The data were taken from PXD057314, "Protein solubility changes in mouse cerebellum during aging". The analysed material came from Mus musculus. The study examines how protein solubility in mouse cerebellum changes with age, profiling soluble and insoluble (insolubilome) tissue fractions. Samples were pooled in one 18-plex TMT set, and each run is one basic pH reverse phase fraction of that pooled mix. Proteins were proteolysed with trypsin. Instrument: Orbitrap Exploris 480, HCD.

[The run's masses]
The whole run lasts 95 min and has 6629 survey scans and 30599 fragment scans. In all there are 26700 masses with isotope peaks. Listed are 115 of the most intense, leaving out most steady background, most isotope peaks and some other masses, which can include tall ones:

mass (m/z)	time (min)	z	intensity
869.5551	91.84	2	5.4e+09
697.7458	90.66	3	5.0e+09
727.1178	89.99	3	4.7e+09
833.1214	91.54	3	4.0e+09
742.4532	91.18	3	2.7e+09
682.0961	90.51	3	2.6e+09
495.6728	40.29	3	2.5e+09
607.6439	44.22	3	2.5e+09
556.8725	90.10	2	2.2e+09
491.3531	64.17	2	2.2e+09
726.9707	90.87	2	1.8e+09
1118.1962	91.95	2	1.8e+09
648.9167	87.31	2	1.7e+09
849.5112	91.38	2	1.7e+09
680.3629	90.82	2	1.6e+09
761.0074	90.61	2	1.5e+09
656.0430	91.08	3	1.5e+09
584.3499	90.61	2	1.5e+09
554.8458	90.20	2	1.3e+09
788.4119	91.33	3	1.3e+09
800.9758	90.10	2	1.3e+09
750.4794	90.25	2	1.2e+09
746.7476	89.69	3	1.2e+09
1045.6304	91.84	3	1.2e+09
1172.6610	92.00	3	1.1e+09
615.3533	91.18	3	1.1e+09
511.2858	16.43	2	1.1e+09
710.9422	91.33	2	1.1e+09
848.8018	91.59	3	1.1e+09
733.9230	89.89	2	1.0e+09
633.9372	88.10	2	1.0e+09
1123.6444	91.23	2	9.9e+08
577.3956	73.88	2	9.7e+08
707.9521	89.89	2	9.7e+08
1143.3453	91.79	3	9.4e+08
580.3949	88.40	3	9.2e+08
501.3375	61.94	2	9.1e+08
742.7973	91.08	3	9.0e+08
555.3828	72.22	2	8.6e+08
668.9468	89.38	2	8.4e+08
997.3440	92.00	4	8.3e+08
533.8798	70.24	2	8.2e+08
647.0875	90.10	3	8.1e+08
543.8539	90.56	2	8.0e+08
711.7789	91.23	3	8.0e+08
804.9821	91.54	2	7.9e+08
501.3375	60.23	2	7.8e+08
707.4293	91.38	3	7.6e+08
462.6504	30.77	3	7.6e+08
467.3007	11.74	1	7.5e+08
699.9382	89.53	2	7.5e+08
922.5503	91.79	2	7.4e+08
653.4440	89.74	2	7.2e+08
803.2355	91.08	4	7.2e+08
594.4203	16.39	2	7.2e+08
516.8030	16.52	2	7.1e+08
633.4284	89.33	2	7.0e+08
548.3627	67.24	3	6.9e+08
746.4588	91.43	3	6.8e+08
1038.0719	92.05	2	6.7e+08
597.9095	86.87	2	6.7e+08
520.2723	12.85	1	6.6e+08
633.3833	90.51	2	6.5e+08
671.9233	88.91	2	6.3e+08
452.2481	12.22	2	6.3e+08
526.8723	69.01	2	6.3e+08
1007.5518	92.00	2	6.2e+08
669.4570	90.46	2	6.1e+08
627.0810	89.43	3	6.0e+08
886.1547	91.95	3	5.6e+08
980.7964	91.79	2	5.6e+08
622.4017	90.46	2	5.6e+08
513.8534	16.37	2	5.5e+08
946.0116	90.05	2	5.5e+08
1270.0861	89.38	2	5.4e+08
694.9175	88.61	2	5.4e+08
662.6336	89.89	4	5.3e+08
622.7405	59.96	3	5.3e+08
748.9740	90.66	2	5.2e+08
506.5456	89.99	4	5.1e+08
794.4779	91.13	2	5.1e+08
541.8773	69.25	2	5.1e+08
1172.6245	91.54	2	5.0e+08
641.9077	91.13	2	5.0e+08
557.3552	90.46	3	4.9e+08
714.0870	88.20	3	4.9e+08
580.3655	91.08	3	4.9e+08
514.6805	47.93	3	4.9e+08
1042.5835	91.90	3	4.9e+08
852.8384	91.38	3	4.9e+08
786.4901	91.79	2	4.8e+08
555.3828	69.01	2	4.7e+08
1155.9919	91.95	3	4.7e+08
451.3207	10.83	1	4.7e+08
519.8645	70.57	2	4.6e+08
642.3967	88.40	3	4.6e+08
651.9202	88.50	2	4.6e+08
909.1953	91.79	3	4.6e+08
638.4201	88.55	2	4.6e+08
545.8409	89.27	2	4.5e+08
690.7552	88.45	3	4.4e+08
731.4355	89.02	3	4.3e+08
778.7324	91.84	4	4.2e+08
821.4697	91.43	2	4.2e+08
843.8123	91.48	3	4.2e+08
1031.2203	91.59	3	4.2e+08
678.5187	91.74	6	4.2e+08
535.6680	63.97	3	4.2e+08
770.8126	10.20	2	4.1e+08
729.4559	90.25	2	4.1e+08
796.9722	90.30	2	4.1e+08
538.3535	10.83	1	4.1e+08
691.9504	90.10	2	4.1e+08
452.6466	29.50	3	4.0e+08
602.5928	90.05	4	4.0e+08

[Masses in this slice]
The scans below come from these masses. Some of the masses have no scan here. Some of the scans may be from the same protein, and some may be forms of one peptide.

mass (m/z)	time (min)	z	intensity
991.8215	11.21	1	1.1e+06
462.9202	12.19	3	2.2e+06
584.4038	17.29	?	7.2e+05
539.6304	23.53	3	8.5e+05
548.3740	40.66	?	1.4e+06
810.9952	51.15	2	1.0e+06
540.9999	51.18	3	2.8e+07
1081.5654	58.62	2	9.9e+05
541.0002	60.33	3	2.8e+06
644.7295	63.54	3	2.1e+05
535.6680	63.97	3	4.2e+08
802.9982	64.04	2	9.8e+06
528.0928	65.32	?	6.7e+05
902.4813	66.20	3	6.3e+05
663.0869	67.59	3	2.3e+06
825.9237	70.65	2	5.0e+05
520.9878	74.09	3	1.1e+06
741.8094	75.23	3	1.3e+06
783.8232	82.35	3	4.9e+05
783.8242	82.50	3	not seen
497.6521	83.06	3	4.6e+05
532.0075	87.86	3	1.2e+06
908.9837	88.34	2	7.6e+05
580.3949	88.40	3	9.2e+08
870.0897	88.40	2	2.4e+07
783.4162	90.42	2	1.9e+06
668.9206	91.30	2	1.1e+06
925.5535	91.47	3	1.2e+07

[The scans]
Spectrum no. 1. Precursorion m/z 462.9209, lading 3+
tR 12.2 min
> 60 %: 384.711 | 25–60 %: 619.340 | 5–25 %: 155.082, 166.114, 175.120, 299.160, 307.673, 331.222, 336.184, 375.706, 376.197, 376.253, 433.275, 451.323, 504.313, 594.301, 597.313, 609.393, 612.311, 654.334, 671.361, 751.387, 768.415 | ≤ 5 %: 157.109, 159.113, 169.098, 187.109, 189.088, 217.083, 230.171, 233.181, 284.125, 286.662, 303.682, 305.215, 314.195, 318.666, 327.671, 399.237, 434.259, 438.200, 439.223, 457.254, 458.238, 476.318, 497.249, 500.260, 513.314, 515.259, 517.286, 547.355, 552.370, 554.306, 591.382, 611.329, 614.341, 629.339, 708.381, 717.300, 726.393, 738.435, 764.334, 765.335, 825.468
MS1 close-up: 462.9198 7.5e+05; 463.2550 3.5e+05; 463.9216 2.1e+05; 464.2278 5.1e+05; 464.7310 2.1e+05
Labelled peaks: 175.12 = y1, 331.22 = y2, 166.11 = y2(2+), 517.29 = y4, 614.34 = y5, 307.67 = y5(2+), 671.36 = y6, 336.18 = y6(2+), 768.42 = y7, 384.71 = y7(2+), 376.25 = b1, 433.28 = b2, 504.31 = b3, 619.34 = b4, 157.11 = y1-H2O, 314.20 = y2-NH3, 500.26 = y4-NH3, 597.31 = y5-NH3, 299.16 = y5-NH3(2+), 654.33 = y6-NH3, 327.67 = y6-NH3(2+), 751.39 = y7-NH3, 375.71 = y7-H2O(2+), 376.20 = y7-NH3(2+), 497.25 = y10-H2O(2+), 476.32 = a3, 155.08 = internal PG, 284.13 = internal ADP, 438.20 = internal PGPGE, 594.30 = internal PGPGER, 305.22 = cleaved tag
Proposed peptide: [TMTpro]-AGADPGPGERR (99%)
Protein: Protein phosphatase 1 regulatory subunit 12C (Ppp1r12c, Q3UMT1)

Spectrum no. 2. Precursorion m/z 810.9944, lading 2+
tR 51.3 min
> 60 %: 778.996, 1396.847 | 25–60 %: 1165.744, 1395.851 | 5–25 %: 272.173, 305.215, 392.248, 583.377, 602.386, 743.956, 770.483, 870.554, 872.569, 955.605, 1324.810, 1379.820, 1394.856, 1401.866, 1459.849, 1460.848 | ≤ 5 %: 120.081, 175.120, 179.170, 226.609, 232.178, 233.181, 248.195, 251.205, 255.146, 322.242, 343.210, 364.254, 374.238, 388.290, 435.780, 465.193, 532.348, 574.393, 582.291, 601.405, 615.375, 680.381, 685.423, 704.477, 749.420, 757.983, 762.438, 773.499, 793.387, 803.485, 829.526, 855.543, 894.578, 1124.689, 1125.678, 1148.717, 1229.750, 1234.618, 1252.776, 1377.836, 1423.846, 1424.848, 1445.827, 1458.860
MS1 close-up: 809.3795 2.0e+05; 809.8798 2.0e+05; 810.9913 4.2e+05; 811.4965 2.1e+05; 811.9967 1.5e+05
Labelled peaks: 175.12 = y1, 272.17 = y2, 704.48 = y3, 872.57 = y5, 1229.75 = y8, 615.38 = y8(2+), 392.25 = b1, 602.39 = b3, 749.42 = b4, 255.15 = y2-NH3, 855.54 = y5-NH3, 955.61 = y6-CH4SO, 1165.74 = y8-CH4SO, 583.38 = y8-CH4SO(2+), 685.42 = b4-CH4SO, 364.25 = a1, 574.39 = a3, 779.00 = p-CH4SO(2+), 305.22 = cleaved tag
Proposed peptide: [TMTpro]-SPLM[Oxidation]PAK[TMTpro]PR (90%)
Protein: Myelin-associated oligodendrocyte basic protein (Mobp, Q9D2P8)

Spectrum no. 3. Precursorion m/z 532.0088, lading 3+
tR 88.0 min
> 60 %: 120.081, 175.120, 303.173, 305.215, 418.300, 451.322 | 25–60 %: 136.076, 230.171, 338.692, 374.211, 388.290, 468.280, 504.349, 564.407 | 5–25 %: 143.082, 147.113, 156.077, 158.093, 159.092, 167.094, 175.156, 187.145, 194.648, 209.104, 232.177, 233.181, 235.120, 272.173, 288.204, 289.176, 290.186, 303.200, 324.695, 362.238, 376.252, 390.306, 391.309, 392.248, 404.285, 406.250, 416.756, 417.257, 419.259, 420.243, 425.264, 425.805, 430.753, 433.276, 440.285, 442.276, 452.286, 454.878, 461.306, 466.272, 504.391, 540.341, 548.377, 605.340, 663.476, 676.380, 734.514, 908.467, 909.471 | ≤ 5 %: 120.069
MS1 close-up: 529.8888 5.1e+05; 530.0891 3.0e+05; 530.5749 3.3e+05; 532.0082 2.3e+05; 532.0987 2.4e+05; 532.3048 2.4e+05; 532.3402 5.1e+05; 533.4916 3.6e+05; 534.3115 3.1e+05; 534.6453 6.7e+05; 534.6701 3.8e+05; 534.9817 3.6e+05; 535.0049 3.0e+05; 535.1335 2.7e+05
Labelled peaks: 451.32 = y1, 564.41 = y2, 663.48 = y3, 734.51 = y4, 468.28 = b1, 605.34 = b2, 303.17 = b2(2+), 676.38 = b3, 338.69 = b3(2+), 374.21 = b4(2+), 430.75 = b5(2+), 466.27 = b6(2+), 440.29 = a1, 136.08 = imm(Y), 305.22 = cleaved tag
Proposed peptide: [TMTpro]-YHAALAVIK[TMTpro] (99%)
Protein: Peroxisomal membrane protein 4 (Pxmp4, Q9JJW0)

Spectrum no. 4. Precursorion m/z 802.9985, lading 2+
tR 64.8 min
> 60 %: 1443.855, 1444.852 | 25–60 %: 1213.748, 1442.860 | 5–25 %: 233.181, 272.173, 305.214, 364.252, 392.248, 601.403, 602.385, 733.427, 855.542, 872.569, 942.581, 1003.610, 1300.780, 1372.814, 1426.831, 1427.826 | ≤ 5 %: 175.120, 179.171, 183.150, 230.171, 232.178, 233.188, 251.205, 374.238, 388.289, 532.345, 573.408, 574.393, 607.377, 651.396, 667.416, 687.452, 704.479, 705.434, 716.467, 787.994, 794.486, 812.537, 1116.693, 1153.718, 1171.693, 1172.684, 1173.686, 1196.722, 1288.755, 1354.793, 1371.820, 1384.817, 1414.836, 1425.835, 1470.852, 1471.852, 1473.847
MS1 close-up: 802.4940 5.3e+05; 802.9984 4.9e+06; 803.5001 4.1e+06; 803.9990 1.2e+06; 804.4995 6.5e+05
Relative to scan 2, the neutral mass is about 15.99 Da lighter. The peaks in common include that scan's b1, b3, y1, y2, y3 and y5. Moved by the same mass, divided by the ion's charge: scan 2's b4 to 733.43, y8 to 1213.75, y8(2+) to 607.38.
Labelled peaks: 175.12 = y1, 272.17 = y2, 704.48 = y3, 872.57 = y5, 1003.61 = y6, 1116.69 = y7, 1213.75 = y8, 607.38 = y8(2+), 392.25 = b1, 602.39 = b3, 733.43 = b4, 667.42 = b7(2+), 687.45 = y3-NH3, 855.54 = y5-NH3, 1196.72 = y8-NH3, 364.25 = a1, 574.39 = a3, 705.43 = a4, 794.49 = p-NH3(2+), 601.40 = internal PAK[TMTpro], 942.58 = internal PLMPAK[TMTpro], 305.21 = cleaved tag
Proposed peptide: [TMTpro]-SPLMPAK[TMTpro]PR (99%)
Protein: Myelin-associated oligodendrocyte basic protein (Mobp, Q9D2P8)

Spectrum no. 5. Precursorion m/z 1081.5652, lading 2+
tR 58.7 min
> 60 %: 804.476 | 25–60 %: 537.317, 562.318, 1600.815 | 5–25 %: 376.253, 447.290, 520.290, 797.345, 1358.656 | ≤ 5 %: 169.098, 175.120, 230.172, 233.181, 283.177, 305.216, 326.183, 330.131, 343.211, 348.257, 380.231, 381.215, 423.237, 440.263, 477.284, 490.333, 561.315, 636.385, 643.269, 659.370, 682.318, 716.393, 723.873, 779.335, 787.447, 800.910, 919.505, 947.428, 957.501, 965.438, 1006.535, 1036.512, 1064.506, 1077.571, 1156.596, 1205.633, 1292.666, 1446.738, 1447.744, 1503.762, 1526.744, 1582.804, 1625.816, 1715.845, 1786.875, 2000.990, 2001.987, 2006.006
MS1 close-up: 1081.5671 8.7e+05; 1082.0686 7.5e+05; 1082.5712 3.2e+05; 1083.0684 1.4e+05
Labelled peaks: 175.12 = y1, 343.21 = y3, 440.26 = y4, 537.32 = y5, 636.39 = y6, 804.48 = y8, 919.51 = y9, 1006.54 = y10, 1077.57 = y11, 1205.63 = y13, 1292.67 = y14, 1446.74 = y16, 723.87 = y16(2+), 1503.76 = y17, 1600.82 = y18, 800.91 = y18(2+), 1715.85 = y19, 1786.88 = y20, 376.25 = b1, 447.29 = b2, 562.32 = b3, 659.37 = b4, 716.39 = b5, 957.50 = b8, 1156.60 = b11, 1358.66 = b13, 1526.74 = b15, 1625.82 = b16, 326.18 = y3-NH3, 423.24 = y4-NH3, 520.29 = y5-NH3, 787.45 = y8-NH3, 1582.80 = y18-H2O, 348.26 = a1, 169.10 = internal PA, 305.22 = cleaved tag, 1447.74 = y16 M+1
Proposed peptide: [TMTpro]-AADPGPGSGAASDPAVPPPAR (99%)
Protein: Protein phosphatase 1 regulatory subunit 12C (Ppp1r12c, Q3UMT1)

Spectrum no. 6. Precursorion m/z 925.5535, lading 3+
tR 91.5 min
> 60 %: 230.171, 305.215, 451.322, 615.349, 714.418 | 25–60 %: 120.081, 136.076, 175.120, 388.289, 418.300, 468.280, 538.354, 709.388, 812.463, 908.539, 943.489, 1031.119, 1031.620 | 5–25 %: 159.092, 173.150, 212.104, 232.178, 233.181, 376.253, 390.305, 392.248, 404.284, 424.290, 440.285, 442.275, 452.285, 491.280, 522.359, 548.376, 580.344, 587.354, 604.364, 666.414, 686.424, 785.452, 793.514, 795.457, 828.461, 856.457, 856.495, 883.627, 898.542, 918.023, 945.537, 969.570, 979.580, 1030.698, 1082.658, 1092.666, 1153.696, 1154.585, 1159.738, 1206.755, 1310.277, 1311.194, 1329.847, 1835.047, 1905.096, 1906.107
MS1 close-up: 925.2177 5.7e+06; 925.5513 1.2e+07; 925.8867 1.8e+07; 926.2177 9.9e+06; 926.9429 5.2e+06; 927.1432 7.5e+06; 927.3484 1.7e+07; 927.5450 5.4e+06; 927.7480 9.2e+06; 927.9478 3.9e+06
Labelled peaks: 451.32 = y1, 538.35 = y2, 666.41 = y3, 795.46 = y4, 908.54 = y5, 979.58 = y6, 1092.67 = y7, 1031.12 = y13(2+), 468.28 = b1, 615.35 = b2, 714.42 = b3, 785.45 = b8(2+), 898.54 = b10(2+), 440.29 = a1, 587.35 = a2, 686.42 = a3, 212.10 = internal PN, 856.50 = internal PPNK[TMTpro]D, 969.57 = internal PPNK[TMTpro]DL, 120.08 = imm(F), 136.08 = imm(Y), 305.22 = cleaved tag, 1031.62 = y13(2+) M+1
Proposed peptide: [TMTpro]-YFVPPNK[TMTpro]DLLALEQSK[TMTpro] (99%)
Protein: Pyruvate dehydrogenase phosphatase regulatory subunit, mitochondrial (Pdpr, Q7TSQ8)

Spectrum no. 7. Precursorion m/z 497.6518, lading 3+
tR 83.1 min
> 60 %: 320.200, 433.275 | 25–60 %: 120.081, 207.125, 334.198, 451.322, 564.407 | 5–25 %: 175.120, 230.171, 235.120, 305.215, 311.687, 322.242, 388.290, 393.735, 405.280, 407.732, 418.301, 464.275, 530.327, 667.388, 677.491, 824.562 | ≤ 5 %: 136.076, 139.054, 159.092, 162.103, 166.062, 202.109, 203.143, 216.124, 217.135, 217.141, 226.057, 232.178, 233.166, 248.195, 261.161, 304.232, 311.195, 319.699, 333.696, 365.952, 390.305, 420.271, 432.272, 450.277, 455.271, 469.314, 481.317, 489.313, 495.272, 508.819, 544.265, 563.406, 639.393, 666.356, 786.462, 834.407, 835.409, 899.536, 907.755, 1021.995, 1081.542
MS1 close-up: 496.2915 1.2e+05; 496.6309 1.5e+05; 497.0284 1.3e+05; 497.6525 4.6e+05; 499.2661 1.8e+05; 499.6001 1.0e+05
Labelled peaks: 451.32 = y1, 564.41 = y2, 677.49 = y3, 824.56 = y4, 481.32 = y5(2+), 433.28 = b1, 530.33 = b2, 667.39 = b3, 334.20 = b3(2+), 407.73 = b4(2+), 464.28 = b5(2+), 455.27 = b5-H2O(2+), 405.28 = a1, 639.39 = a3, 207.13 = internal PH-CO, 233.17 = internal FL-CO, 235.12 = internal PH, 261.16 = internal FL, 495.27 = internal PHFL, 120.08 = imm(F), 305.22 = cleaved tag
Proposed peptide: [TMTpro]-QPHFLLK[TMTpro] (99%)
Protein: Interleukin-11 receptor subunit alpha-1 (Il11ra1, Q64385) (or a close relative)

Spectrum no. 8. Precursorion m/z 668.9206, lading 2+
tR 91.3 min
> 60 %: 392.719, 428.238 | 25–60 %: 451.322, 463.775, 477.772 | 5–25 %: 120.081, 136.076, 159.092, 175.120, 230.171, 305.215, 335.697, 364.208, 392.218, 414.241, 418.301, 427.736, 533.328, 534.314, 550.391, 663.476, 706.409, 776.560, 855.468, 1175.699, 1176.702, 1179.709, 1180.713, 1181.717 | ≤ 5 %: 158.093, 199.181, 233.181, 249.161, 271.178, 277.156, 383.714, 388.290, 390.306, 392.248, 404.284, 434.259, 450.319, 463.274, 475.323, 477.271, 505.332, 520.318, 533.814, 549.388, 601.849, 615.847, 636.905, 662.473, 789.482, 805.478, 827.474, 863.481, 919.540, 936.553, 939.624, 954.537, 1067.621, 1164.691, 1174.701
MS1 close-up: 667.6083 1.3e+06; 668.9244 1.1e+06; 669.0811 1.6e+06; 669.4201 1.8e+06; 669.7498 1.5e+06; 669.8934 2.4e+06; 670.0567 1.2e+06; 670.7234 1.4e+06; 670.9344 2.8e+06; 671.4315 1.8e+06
Labelled peaks: 175.12 = y1, 919.54 = y8, 418.30 = b1, 789.48 = b5, 936.55 = b6, 158.09 = y1-NH3, 271.18 = y2-NH3, 390.31 = a1, 120.08 = imm(F), 305.22 = cleaved tag
Proposed peptide: [TMTpro]-IVTGNFILR (90%)
Protein: F-box only protein 22 (Fbxo22, Q78JE5)

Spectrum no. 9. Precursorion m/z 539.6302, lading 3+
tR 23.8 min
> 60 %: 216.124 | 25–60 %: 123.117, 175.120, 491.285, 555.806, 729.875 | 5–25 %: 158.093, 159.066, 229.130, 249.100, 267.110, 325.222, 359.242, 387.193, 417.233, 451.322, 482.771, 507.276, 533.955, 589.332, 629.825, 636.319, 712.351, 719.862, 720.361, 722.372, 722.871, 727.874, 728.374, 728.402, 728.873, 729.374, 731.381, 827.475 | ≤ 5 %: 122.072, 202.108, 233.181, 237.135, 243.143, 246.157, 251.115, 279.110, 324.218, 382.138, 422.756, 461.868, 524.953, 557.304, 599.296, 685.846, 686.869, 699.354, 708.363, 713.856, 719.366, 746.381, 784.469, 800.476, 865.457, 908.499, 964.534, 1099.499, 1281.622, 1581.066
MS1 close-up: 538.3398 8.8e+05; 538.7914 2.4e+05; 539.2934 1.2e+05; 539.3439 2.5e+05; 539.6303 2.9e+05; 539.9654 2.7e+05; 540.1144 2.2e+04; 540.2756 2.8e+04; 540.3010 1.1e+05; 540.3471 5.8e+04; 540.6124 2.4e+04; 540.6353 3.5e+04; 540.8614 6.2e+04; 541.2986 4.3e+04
Labelled peaks: 175.12 = y1, 246.16 = y2, 359.24 = y3, 589.33 = y5, 422.76 = y7(2+), 491.29 = y8(2+), 555.81 = y9(2+), 507.28 = b2, 636.32 = b3, 387.19 = b4(2+), 629.83 = b8(2+), 158.09 = y1-NH3, 229.13 = y2-NH3, 728.40 = y6-NH3, 827.48 = y7-NH3, 964.53 = y8-NH3, 482.77 = y8-NH3(2+), 533.96 = p-NH3(3+), 382.14 = internal DEH
Proposed peptide: [TMTpro]-SDEHVRTELAR (99%)
Protein: Rho-related GTP-binding protein RhoB (Rhob, P62746)

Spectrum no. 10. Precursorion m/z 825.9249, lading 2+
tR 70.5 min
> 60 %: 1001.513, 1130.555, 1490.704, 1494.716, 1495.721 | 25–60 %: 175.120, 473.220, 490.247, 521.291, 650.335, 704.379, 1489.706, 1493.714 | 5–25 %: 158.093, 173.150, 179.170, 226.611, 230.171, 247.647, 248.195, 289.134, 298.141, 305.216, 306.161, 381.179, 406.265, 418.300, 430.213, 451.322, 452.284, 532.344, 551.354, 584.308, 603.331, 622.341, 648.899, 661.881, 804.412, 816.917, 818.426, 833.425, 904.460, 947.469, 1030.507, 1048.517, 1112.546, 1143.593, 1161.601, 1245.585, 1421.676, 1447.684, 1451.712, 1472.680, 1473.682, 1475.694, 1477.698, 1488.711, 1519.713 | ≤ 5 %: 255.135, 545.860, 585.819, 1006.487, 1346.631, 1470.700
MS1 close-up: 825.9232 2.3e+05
Labelled peaks: 175.12 = y1, 306.16 = y2, 490.25 = y4, 603.33 = y5, 704.38 = y6, 833.43 = y7, 904.46 = y8, 1001.51 = y9, 1130.56 = y10, 1245.59 = y11, 406.27 = b1, 521.29 = b2, 650.34 = b3, 818.43 = b5, 947.47 = b6, 1048.52 = b7, 1161.60 = b8, 158.09 = y1-NH3, 289.13 = y2-NH3, 473.22 = y4-NH3, 1112.55 = y10-H2O, 1030.51 = b7-H2O, 1143.59 = b8-H2O, 622.34 = a3, 816.92 = p-H2O(2+), 298.14 = internal EPA, 305.22 = cleaved tag
Proposed peptide: [TMTpro]-TDEPAETLPSMR (99%)
Protein: E3 ubiquitin-protein ligase RAD18 (Rad18, Q9QXK2)

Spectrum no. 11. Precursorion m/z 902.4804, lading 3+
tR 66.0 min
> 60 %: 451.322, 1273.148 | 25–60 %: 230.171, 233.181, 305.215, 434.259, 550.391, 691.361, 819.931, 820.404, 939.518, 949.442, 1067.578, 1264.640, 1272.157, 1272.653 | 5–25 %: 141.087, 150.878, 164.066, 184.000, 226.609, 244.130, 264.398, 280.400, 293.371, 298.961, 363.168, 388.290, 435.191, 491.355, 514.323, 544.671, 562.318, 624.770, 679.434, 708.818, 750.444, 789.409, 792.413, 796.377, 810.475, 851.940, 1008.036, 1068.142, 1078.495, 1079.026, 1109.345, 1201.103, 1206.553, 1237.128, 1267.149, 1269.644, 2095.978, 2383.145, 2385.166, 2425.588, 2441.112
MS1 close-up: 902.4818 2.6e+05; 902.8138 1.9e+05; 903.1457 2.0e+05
Labelled peaks: 451.32 = y1, 550.39 = y2, 679.43 = y3, 810.48 = y4, 939.52 = y5, 1067.58 = y6, 750.44 = y7(2+), 1008.04 = y11(2+), 434.26 = b1, 562.32 = b2, 691.36 = b3, 820.40 = b4, 949.44 = b5, 1078.50 = b6, 1206.55 = b7, 819.93 = b8(2+), 792.41 = a4, 305.22 = cleaved tag
Proposed peptide: [TMTpro]-EQEEEEQK[TMTpro]QEMEVK[TMTpro] (99%)
Protein: Pinin (Pnn, O35691)

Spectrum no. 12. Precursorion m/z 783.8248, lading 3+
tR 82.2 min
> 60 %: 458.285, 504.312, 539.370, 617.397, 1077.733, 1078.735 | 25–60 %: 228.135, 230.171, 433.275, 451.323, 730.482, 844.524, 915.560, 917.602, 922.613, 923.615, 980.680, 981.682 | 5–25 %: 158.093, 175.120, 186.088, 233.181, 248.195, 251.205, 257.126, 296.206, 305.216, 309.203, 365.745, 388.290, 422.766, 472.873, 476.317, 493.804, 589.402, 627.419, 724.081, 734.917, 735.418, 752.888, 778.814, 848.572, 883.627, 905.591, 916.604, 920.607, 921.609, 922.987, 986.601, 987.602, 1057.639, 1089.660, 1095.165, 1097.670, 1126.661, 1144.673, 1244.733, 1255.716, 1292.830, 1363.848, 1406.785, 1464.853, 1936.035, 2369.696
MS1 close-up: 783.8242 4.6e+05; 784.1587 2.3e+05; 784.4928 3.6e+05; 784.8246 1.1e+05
Labelled peaks: 451.32 = y1, 883.63 = y2, 980.68 = y3, 1077.73 = y4, 539.37 = y4(2+), 1292.83 = y6, 433.28 = b1, 504.31 = b2, 617.40 = b3, 730.48 = b4, 844.52 = b5, 915.56 = b6, 986.60 = b7, 1057.64 = b8, 1144.67 = b9, 1126.66 = b9-H2O, 476.32 = a2, 589.40 = a3, 158.09 = internal NA-CO, 186.09 = internal NA, 228.14 = internal IN, 257.13 = internal NAA, 627.42 = internal PPK[TMTpro], 305.22 = cleaved tag, 981.68 = y3 M+1, 987.60 = b7 M+1, 1078.74 = y4 M+1
Proposed peptide: [TMTpro]-QAIINAAASQPPK[TMTpro]K[TMTpro] (99%)
Protein: Zinc finger protein 532 (Znf532, Q6NXK2)

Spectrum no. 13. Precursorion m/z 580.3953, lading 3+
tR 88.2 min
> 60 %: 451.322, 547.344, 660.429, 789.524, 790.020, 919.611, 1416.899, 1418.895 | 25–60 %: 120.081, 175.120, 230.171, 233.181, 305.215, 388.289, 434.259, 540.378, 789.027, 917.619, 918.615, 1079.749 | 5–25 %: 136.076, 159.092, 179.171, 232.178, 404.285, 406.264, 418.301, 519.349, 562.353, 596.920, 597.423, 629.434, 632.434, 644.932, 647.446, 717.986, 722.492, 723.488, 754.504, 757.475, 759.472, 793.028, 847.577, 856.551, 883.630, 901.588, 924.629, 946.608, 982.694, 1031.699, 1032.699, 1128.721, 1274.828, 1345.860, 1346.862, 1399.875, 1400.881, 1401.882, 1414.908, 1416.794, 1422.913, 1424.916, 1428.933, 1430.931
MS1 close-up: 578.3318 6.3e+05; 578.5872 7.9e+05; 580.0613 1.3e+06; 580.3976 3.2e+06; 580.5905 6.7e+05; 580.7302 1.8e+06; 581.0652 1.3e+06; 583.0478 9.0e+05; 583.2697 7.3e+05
Labelled peaks: 451.32 = y1, 883.63 = y2, 982.69 = y3, 1079.75 = y4, 540.38 = y4(2+), 596.92 = y5(2+), 434.26 = b1, 547.34 = b2, 660.43 = b3, 757.48 = b4, 856.55 = b5, 644.93 = b6(2+), 406.26 = a1, 519.35 = a2, 632.43 = a3, 629.43 = internal PVK[TMTpro], 305.22 = cleaved tag, 597.42 = y5(2+) M+1
Proposed peptide: [TMTpro]-ELLPVK[TMTpro]K[TMTpro] (99%)
Protein: ATP-dependent RNA helicase A (Dhx9, O70133)

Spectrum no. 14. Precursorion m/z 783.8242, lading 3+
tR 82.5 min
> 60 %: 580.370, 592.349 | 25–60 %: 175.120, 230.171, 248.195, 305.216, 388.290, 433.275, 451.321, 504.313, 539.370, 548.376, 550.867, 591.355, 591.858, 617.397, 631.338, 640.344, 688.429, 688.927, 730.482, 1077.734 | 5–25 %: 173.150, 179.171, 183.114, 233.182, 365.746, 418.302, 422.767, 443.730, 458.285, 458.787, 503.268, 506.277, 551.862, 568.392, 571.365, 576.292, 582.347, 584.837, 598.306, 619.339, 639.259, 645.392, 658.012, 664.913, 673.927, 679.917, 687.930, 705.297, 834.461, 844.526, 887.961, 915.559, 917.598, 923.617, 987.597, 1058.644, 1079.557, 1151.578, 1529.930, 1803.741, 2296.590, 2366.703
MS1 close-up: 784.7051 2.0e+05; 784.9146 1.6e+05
Same precursor as scan 12 and at about the same time. Recurring here: scan 12's b2, b3, b4, b5, b6, y1, y4 and y4(2+).
Labelled peaks: 451.32 = y1, 1077.73 = y4, 539.37 = y4(2+), 433.28 = b1, 504.31 = b2, 617.40 = b3, 730.48 = b4, 844.53 = b5, 915.56 = b6, 673.93 = y7-NH3(2+), 305.22 = cleaved tag
Proposed peptide: [TMTpro]-QAIINAAASQPPK[TMTpro]K[TMTpro] (98%)
Protein: Zinc finger protein 532 (Znf532, Q6NXK2)

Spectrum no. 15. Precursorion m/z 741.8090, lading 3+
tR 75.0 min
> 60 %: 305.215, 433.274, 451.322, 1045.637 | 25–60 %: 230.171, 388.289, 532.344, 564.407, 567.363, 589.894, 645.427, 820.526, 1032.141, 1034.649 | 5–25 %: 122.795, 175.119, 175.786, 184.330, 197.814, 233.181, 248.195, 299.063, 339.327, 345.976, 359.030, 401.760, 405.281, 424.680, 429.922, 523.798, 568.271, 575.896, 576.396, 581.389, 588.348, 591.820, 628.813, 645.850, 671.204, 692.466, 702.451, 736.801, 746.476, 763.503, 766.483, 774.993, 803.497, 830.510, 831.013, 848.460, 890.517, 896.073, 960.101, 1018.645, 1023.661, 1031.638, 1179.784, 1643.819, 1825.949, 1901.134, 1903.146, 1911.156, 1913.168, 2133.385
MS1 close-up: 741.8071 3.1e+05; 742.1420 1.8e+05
Labelled peaks: 451.32 = y1, 564.41 = y2, 692.47 = y3, 820.53 = y4, 1045.64 = y6, 896.07 = y10(2+), 433.27 = b1, 532.34 = b2, 645.43 = b3, 746.48 = b4, 589.89 = b5(2+), 702.45 = b7(2+), 766.48 = b8(2+), 830.51 = b9(2+), 803.50 = y4-NH3, 405.28 = a1, 305.22 = cleaved tag, 831.01 = b9(2+) M+1
Proposed peptide: [TMTpro]-QVLTK[TMTpro]PQQQIK[TMTpro] (99%)
Protein: Zinc finger protein 532 (Znf532, Q6NXK2)

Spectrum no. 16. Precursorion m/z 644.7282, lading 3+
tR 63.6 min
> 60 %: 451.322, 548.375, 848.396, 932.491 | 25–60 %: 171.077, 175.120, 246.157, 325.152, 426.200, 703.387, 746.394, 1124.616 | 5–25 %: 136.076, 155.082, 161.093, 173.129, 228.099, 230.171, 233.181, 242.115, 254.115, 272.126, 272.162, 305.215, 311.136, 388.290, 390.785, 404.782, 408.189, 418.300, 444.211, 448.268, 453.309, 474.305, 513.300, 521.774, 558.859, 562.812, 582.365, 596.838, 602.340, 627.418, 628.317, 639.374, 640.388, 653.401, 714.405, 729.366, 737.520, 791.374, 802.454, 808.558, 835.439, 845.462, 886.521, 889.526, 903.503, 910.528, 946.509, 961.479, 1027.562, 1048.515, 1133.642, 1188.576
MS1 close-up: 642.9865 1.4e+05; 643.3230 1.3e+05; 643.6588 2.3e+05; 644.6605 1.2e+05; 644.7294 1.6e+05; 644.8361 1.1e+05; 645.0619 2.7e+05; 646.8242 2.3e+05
Labelled peaks: 451.32 = y1, 582.37 = y2, 653.40 = y3, 1027.56 = y6, 1124.62 = y7, 562.81 = y7(2+), 737.52 = b1, 808.56 = b2, 404.78 = b2(2+), 453.31 = b3(2+), 558.86 = b5(2+), 640.39 = b6(2+), 136.08 = imm(Y), 305.22 = cleaved tag
Proposed peptide: [TMTpro]-K[TMTpro]APPNYAMK[TMTpro] (99%)
Protein: RNA polymerase-associated protein RTF1 homolog (Rtf1, A2AQ19)

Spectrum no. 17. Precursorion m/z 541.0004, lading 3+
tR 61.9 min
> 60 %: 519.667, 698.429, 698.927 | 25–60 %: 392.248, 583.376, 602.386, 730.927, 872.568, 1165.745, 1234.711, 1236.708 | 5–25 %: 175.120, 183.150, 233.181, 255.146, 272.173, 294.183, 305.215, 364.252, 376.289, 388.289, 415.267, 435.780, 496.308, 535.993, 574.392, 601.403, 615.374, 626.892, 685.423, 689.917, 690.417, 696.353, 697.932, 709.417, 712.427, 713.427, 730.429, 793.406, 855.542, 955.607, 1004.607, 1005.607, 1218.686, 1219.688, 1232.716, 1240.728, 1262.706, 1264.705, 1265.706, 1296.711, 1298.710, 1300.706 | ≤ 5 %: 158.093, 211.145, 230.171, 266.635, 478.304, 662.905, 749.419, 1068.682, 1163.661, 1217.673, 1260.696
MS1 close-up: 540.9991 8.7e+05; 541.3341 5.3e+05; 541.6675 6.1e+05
The same neutral mass as scan 2, in a different charge state, but 11 min later. The peaks in common include that scan's b1, b3, b4, y1, y2, y5 and y8(2+).
Labelled peaks: 175.12 = y1, 272.17 = y2, 872.57 = y5, 615.37 = y8(2+), 392.25 = b1, 602.39 = b3, 749.42 = b4, 158.09 = y1-NH3, 255.15 = y2-NH3, 855.54 = y5-NH3, 955.61 = y6-CH4SO, 1165.75 = y8-CH4SO, 583.38 = y8-CH4SO(2+), 685.42 = b4-CH4SO, 364.25 = a1, 574.39 = a3, 519.67 = p-CH4SO(3+), 305.22 = cleaved tag
Proposed peptide: [TMTpro]-SPLM[Oxidation]PAK[TMTpro]PR (99%)
Protein: Myelin-associated oligodendrocyte basic protein (Mobp, Q9D2P8)

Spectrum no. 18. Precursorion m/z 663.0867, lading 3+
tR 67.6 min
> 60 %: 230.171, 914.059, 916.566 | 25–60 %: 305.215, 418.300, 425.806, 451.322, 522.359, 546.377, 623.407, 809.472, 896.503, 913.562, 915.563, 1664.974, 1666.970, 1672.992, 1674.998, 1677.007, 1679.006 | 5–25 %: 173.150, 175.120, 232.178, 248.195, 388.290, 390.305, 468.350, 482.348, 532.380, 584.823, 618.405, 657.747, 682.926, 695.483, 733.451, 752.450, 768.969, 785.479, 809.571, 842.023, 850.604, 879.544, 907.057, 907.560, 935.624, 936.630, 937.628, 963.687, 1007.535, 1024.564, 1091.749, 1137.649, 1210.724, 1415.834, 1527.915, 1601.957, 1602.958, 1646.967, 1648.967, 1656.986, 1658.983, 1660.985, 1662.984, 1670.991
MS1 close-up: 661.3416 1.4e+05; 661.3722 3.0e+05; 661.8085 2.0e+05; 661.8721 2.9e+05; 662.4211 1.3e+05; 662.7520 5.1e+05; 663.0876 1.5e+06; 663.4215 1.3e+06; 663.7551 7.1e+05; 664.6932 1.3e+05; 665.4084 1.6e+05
Labelled peaks: 451.32 = y1, 522.36 = y2, 623.41 = y3, 752.45 = y4, 809.47 = y5, 896.50 = y6, 1024.56 = y7, 1137.65 = y8, 785.48 = y9(2+), 418.30 = b1, 850.60 = b2, 425.81 = b2(2+), 963.69 = b3, 482.35 = b3(2+), 1091.75 = b4, 546.38 = b4(2+), 618.41 = b6(2+), 682.93 = b7(2+), 733.45 = b8(2+), 768.97 = b9(2+), 1007.54 = y7-NH3, 390.31 = a1, 305.22 = cleaved tag
Proposed peptide: [TMTpro]-LK[TMTpro]LQSGETAK[TMTpro] (99%)
Protein: Putative monooxygenase p33MONOX (P33monox, Q9DBN4)

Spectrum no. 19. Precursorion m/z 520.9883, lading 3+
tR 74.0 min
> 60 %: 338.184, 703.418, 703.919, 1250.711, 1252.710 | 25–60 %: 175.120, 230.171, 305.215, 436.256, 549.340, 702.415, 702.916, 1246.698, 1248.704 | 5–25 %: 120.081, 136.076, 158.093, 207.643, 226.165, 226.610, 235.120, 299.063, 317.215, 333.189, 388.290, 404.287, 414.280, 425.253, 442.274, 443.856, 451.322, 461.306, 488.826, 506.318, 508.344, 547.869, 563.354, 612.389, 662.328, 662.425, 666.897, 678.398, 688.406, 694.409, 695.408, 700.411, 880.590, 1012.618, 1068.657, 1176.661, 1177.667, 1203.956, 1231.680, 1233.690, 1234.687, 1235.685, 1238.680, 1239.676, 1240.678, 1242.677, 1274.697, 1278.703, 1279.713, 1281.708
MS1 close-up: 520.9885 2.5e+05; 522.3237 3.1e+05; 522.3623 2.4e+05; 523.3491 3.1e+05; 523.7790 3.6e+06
Labelled peaks: 175.12 = y1, 338.18 = y2, 1012.62 = y5, 563.35 = y6(2+), 436.26 = b1, 549.34 = b2, 662.43 = b3, 547.87 = b4(2+), 612.39 = b5(2+), 158.09 = y1-NH3, 136.08 = imm(Y), 305.22 = cleaved tag
Proposed peptide: [TMTpro]-MIIK[TMTpro]EYR (60%) or [TMTpro]-MLLK[TMTpro]EYR (40%)
The I/L forms fit the peaks equally well.
Protein: Membrane-associated phosphatidylinositol transfer protein 2 (Pitpnm2, Q6ZPQ6) (or a close relative)

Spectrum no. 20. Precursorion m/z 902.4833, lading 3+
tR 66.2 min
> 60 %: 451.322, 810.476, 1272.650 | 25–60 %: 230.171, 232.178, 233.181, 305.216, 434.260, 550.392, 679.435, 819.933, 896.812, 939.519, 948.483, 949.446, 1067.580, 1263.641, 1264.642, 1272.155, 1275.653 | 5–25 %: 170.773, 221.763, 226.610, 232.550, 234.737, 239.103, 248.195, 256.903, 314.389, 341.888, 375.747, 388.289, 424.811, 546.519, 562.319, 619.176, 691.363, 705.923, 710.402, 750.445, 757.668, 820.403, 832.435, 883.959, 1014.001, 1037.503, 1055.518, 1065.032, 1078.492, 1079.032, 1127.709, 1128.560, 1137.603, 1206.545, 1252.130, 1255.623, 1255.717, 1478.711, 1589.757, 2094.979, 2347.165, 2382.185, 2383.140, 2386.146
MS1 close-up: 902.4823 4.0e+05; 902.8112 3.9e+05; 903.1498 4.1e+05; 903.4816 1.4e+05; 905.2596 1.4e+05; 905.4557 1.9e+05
Same precursor as scan 11 and at about the same time. Shared peaks include scan 11's b8(2+), y1, y2, y3, y4, y5, y6 and y7(2+).
Labelled peaks: 451.32 = y1, 550.39 = y2, 679.44 = y3, 810.48 = y4, 939.52 = y5, 1067.58 = y6, 750.45 = y7(2+), 434.26 = b1, 562.32 = b2, 691.36 = b3, 820.40 = b4, 949.45 = b5, 1078.49 = b6, 1206.55 = b7, 819.93 = b8(2+), 883.96 = b9(2+), 948.48 = b10(2+), 1014.00 = b11(2+), 896.81 = p-NH3(3+), 305.22 = cleaved tag
Proposed peptide: [TMTpro]-EQEEEEQK[TMTpro]QEMEVK[TMTpro] (99%)
Protein: Pinin (Pnn, O35691)

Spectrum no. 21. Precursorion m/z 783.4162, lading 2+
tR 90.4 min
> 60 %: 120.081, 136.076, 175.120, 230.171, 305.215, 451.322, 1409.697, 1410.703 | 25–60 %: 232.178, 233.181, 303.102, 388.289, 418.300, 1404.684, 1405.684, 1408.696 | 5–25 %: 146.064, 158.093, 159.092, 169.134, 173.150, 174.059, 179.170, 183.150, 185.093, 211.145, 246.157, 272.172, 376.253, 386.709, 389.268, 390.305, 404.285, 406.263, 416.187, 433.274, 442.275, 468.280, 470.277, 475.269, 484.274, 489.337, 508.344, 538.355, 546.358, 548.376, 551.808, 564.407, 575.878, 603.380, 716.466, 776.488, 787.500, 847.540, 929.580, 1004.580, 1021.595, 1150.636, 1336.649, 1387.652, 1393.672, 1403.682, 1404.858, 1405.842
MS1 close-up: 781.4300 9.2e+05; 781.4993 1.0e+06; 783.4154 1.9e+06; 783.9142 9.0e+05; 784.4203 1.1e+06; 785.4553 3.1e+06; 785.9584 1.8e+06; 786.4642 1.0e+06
Labelled peaks: 175.12 = y1, 1021.60 = y6, 1150.64 = y7, 174.06 = b1, 303.10 = b2, 416.19 = b3, 158.09 = y1-NH3, 1004.58 = y6-NH3, 146.06 = a1, 305.22 = cleaved tag
Proposed peptide: [Acetyl]-MELEEDLK[TMTpro]GR (90%)
Protein: ATP-dependent translocase ABCB1 (Abcb1a, P21447)

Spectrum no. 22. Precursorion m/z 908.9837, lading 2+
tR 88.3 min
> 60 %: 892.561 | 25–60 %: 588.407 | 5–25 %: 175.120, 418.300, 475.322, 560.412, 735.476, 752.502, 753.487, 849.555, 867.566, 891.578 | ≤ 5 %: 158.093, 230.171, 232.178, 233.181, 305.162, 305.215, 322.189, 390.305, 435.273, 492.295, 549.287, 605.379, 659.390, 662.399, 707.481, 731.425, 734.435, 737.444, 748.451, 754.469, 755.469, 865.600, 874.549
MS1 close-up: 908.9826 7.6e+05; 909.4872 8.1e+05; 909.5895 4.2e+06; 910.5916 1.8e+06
Labelled peaks: 549.29 = b2, 305.22 = cleaved tag
Proposed peptide: [TMTpro]-EDVTMDEIEK[TMTpro] (60%) or something unlisted (40%)
Protein: ATP-dependent translocase ABCB1 (Abcb1a, P21447) (or a close relative), if the peptide is right

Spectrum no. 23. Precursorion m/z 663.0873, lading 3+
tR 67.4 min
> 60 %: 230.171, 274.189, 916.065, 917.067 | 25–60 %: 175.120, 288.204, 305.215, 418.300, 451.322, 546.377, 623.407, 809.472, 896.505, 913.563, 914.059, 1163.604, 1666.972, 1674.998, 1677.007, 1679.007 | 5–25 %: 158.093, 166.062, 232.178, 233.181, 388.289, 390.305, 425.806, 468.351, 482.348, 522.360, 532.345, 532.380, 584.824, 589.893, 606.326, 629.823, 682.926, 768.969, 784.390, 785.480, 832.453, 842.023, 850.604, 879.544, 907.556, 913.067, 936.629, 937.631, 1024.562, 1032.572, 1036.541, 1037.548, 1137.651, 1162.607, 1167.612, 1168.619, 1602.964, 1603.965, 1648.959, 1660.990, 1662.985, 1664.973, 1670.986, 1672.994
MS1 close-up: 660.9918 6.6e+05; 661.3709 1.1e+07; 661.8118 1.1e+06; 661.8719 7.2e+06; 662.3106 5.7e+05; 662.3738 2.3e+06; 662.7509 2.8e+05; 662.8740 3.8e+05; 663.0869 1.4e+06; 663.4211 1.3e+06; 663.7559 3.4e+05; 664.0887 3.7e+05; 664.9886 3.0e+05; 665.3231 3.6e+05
Same precursor as scan 18 and at about the same time. The peaks in common include scan 18's y1, y2, y3, y5, y6, y7, y8 and y9(2+).
Labelled peaks: 451.32 = y1, 522.36 = y2, 623.41 = y3, 809.47 = y5, 896.51 = y6, 1024.56 = y7, 1137.65 = y8, 785.48 = y9(2+), 418.30 = b1, 850.60 = b2, 425.81 = b2(2+), 482.35 = b3(2+), 546.38 = b4(2+), 589.89 = b5(2+), 682.93 = b7(2+), 768.97 = b9(2+), 390.31 = a1, 305.22 = cleaved tag
Proposed peptide: [TMTpro]-LK[TMTpro]LQSGETAK[TMTpro] (99%)
Protein: Putative monooxygenase p33MONOX (P33monox, Q9DBN4)

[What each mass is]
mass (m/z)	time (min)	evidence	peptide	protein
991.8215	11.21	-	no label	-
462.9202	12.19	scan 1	[TMTpro]-AGADPGPGERR	Ppp1r12c
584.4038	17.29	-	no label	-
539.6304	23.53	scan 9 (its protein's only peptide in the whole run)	[TMTpro]-SDEHVRTELAR	Rhob (rests on one peptide)
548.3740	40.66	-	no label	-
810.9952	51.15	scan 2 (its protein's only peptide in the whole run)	[TMTpro]-SPLM[Oxidation]PAK[TMTpro]PR	Mobp (rests on one peptide)
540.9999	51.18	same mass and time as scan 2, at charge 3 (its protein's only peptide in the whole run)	[TMTpro]-SPLM[Oxidation]PAK[TMTpro]PR	Mobp (rests on one peptide)
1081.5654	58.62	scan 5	[TMTpro]-AADPGPGSGAASDPAVPPPAR	Ppp1r12c
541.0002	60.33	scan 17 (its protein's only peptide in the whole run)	[TMTpro]-SPLM[Oxidation]PAK[TMTpro]PR	Mobp (rests on one peptide)
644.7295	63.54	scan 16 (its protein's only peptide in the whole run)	[TMTpro]-K[TMTpro]APPNYAMK[TMTpro]	Rtf1 (rests on one peptide)
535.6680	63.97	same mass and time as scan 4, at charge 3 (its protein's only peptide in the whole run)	[TMTpro]-SPLMPAK[TMTpro]PR	Mobp (rests on one peptide)
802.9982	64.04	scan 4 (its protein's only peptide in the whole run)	[TMTpro]-SPLMPAK[TMTpro]PR	Mobp (rests on one peptide)
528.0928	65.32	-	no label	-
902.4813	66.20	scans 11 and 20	[TMTpro]-EQEEEEQK[TMTpro]QEMEVK[TMTpro]	Pnn
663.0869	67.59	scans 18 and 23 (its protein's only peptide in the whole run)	[TMTpro]-LK[TMTpro]LQSGETAK[TMTpro]	P33monox (rests on one peptide)
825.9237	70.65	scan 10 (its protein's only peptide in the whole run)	[TMTpro]-TDEPAETLPSMR	Rad18 (rests on one peptide)
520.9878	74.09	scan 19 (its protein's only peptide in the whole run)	[TMTpro]-MIIK[TMTpro]EYR (I or L uncertain)	Pitpnm2 (or a close relative) (rests on one peptide)
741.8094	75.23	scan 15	[TMTpro]-QVLTK[TMTpro]PQQQIK[TMTpro]	Znf532
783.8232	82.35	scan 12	[TMTpro]-QAIINAAASQPPK[TMTpro]K[TMTpro]	Znf532
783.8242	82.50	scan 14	[TMTpro]-QAIINAAASQPPK[TMTpro]K[TMTpro]	Znf532
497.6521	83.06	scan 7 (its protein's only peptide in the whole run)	[TMTpro]-QPHFLLK[TMTpro]	Il11ra1 (or a close relative) (rests on one peptide)
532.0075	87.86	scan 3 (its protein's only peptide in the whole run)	[TMTpro]-YHAALAVIK[TMTpro]	Pxmp4 (rests on one peptide)
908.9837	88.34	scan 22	[TMTpro]-EDVTMDEIEK[TMTpro] (uncertain)	Abcb1a (or a close relative), if the peptide is right
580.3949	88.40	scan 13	[TMTpro]-ELLPVK[TMTpro]K[TMTpro]	Dhx9
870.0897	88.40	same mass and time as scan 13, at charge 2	[TMTpro]-ELLPVK[TMTpro]K[TMTpro]	Dhx9
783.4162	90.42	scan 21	[Acetyl]-MELEEDLK[TMTpro]GR	Abcb1a
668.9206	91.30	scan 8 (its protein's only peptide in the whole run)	[TMTpro]-IVTGNFILR	Fbxo22 (rests on one peptide)
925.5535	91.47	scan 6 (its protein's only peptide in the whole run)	[TMTpro]-YFVPPNK[TMTpro]DLLALEQSK[TMTpro]	Pdpr (rests on one peptide)

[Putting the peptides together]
- Scans 1 and 5: 2 peptides of Protein phosphatase 1 regulatory subunit 12C (Ppp1r12c, Q3UMT1). These scans cover residues 35-45 and 75-95 of its 782 residues.
- Scans 12, 14 and 15: 2 peptides of Zinc finger protein 532 (Znf532, Q6NXK2). These scans cover residues 541-565 of its 1036 residues.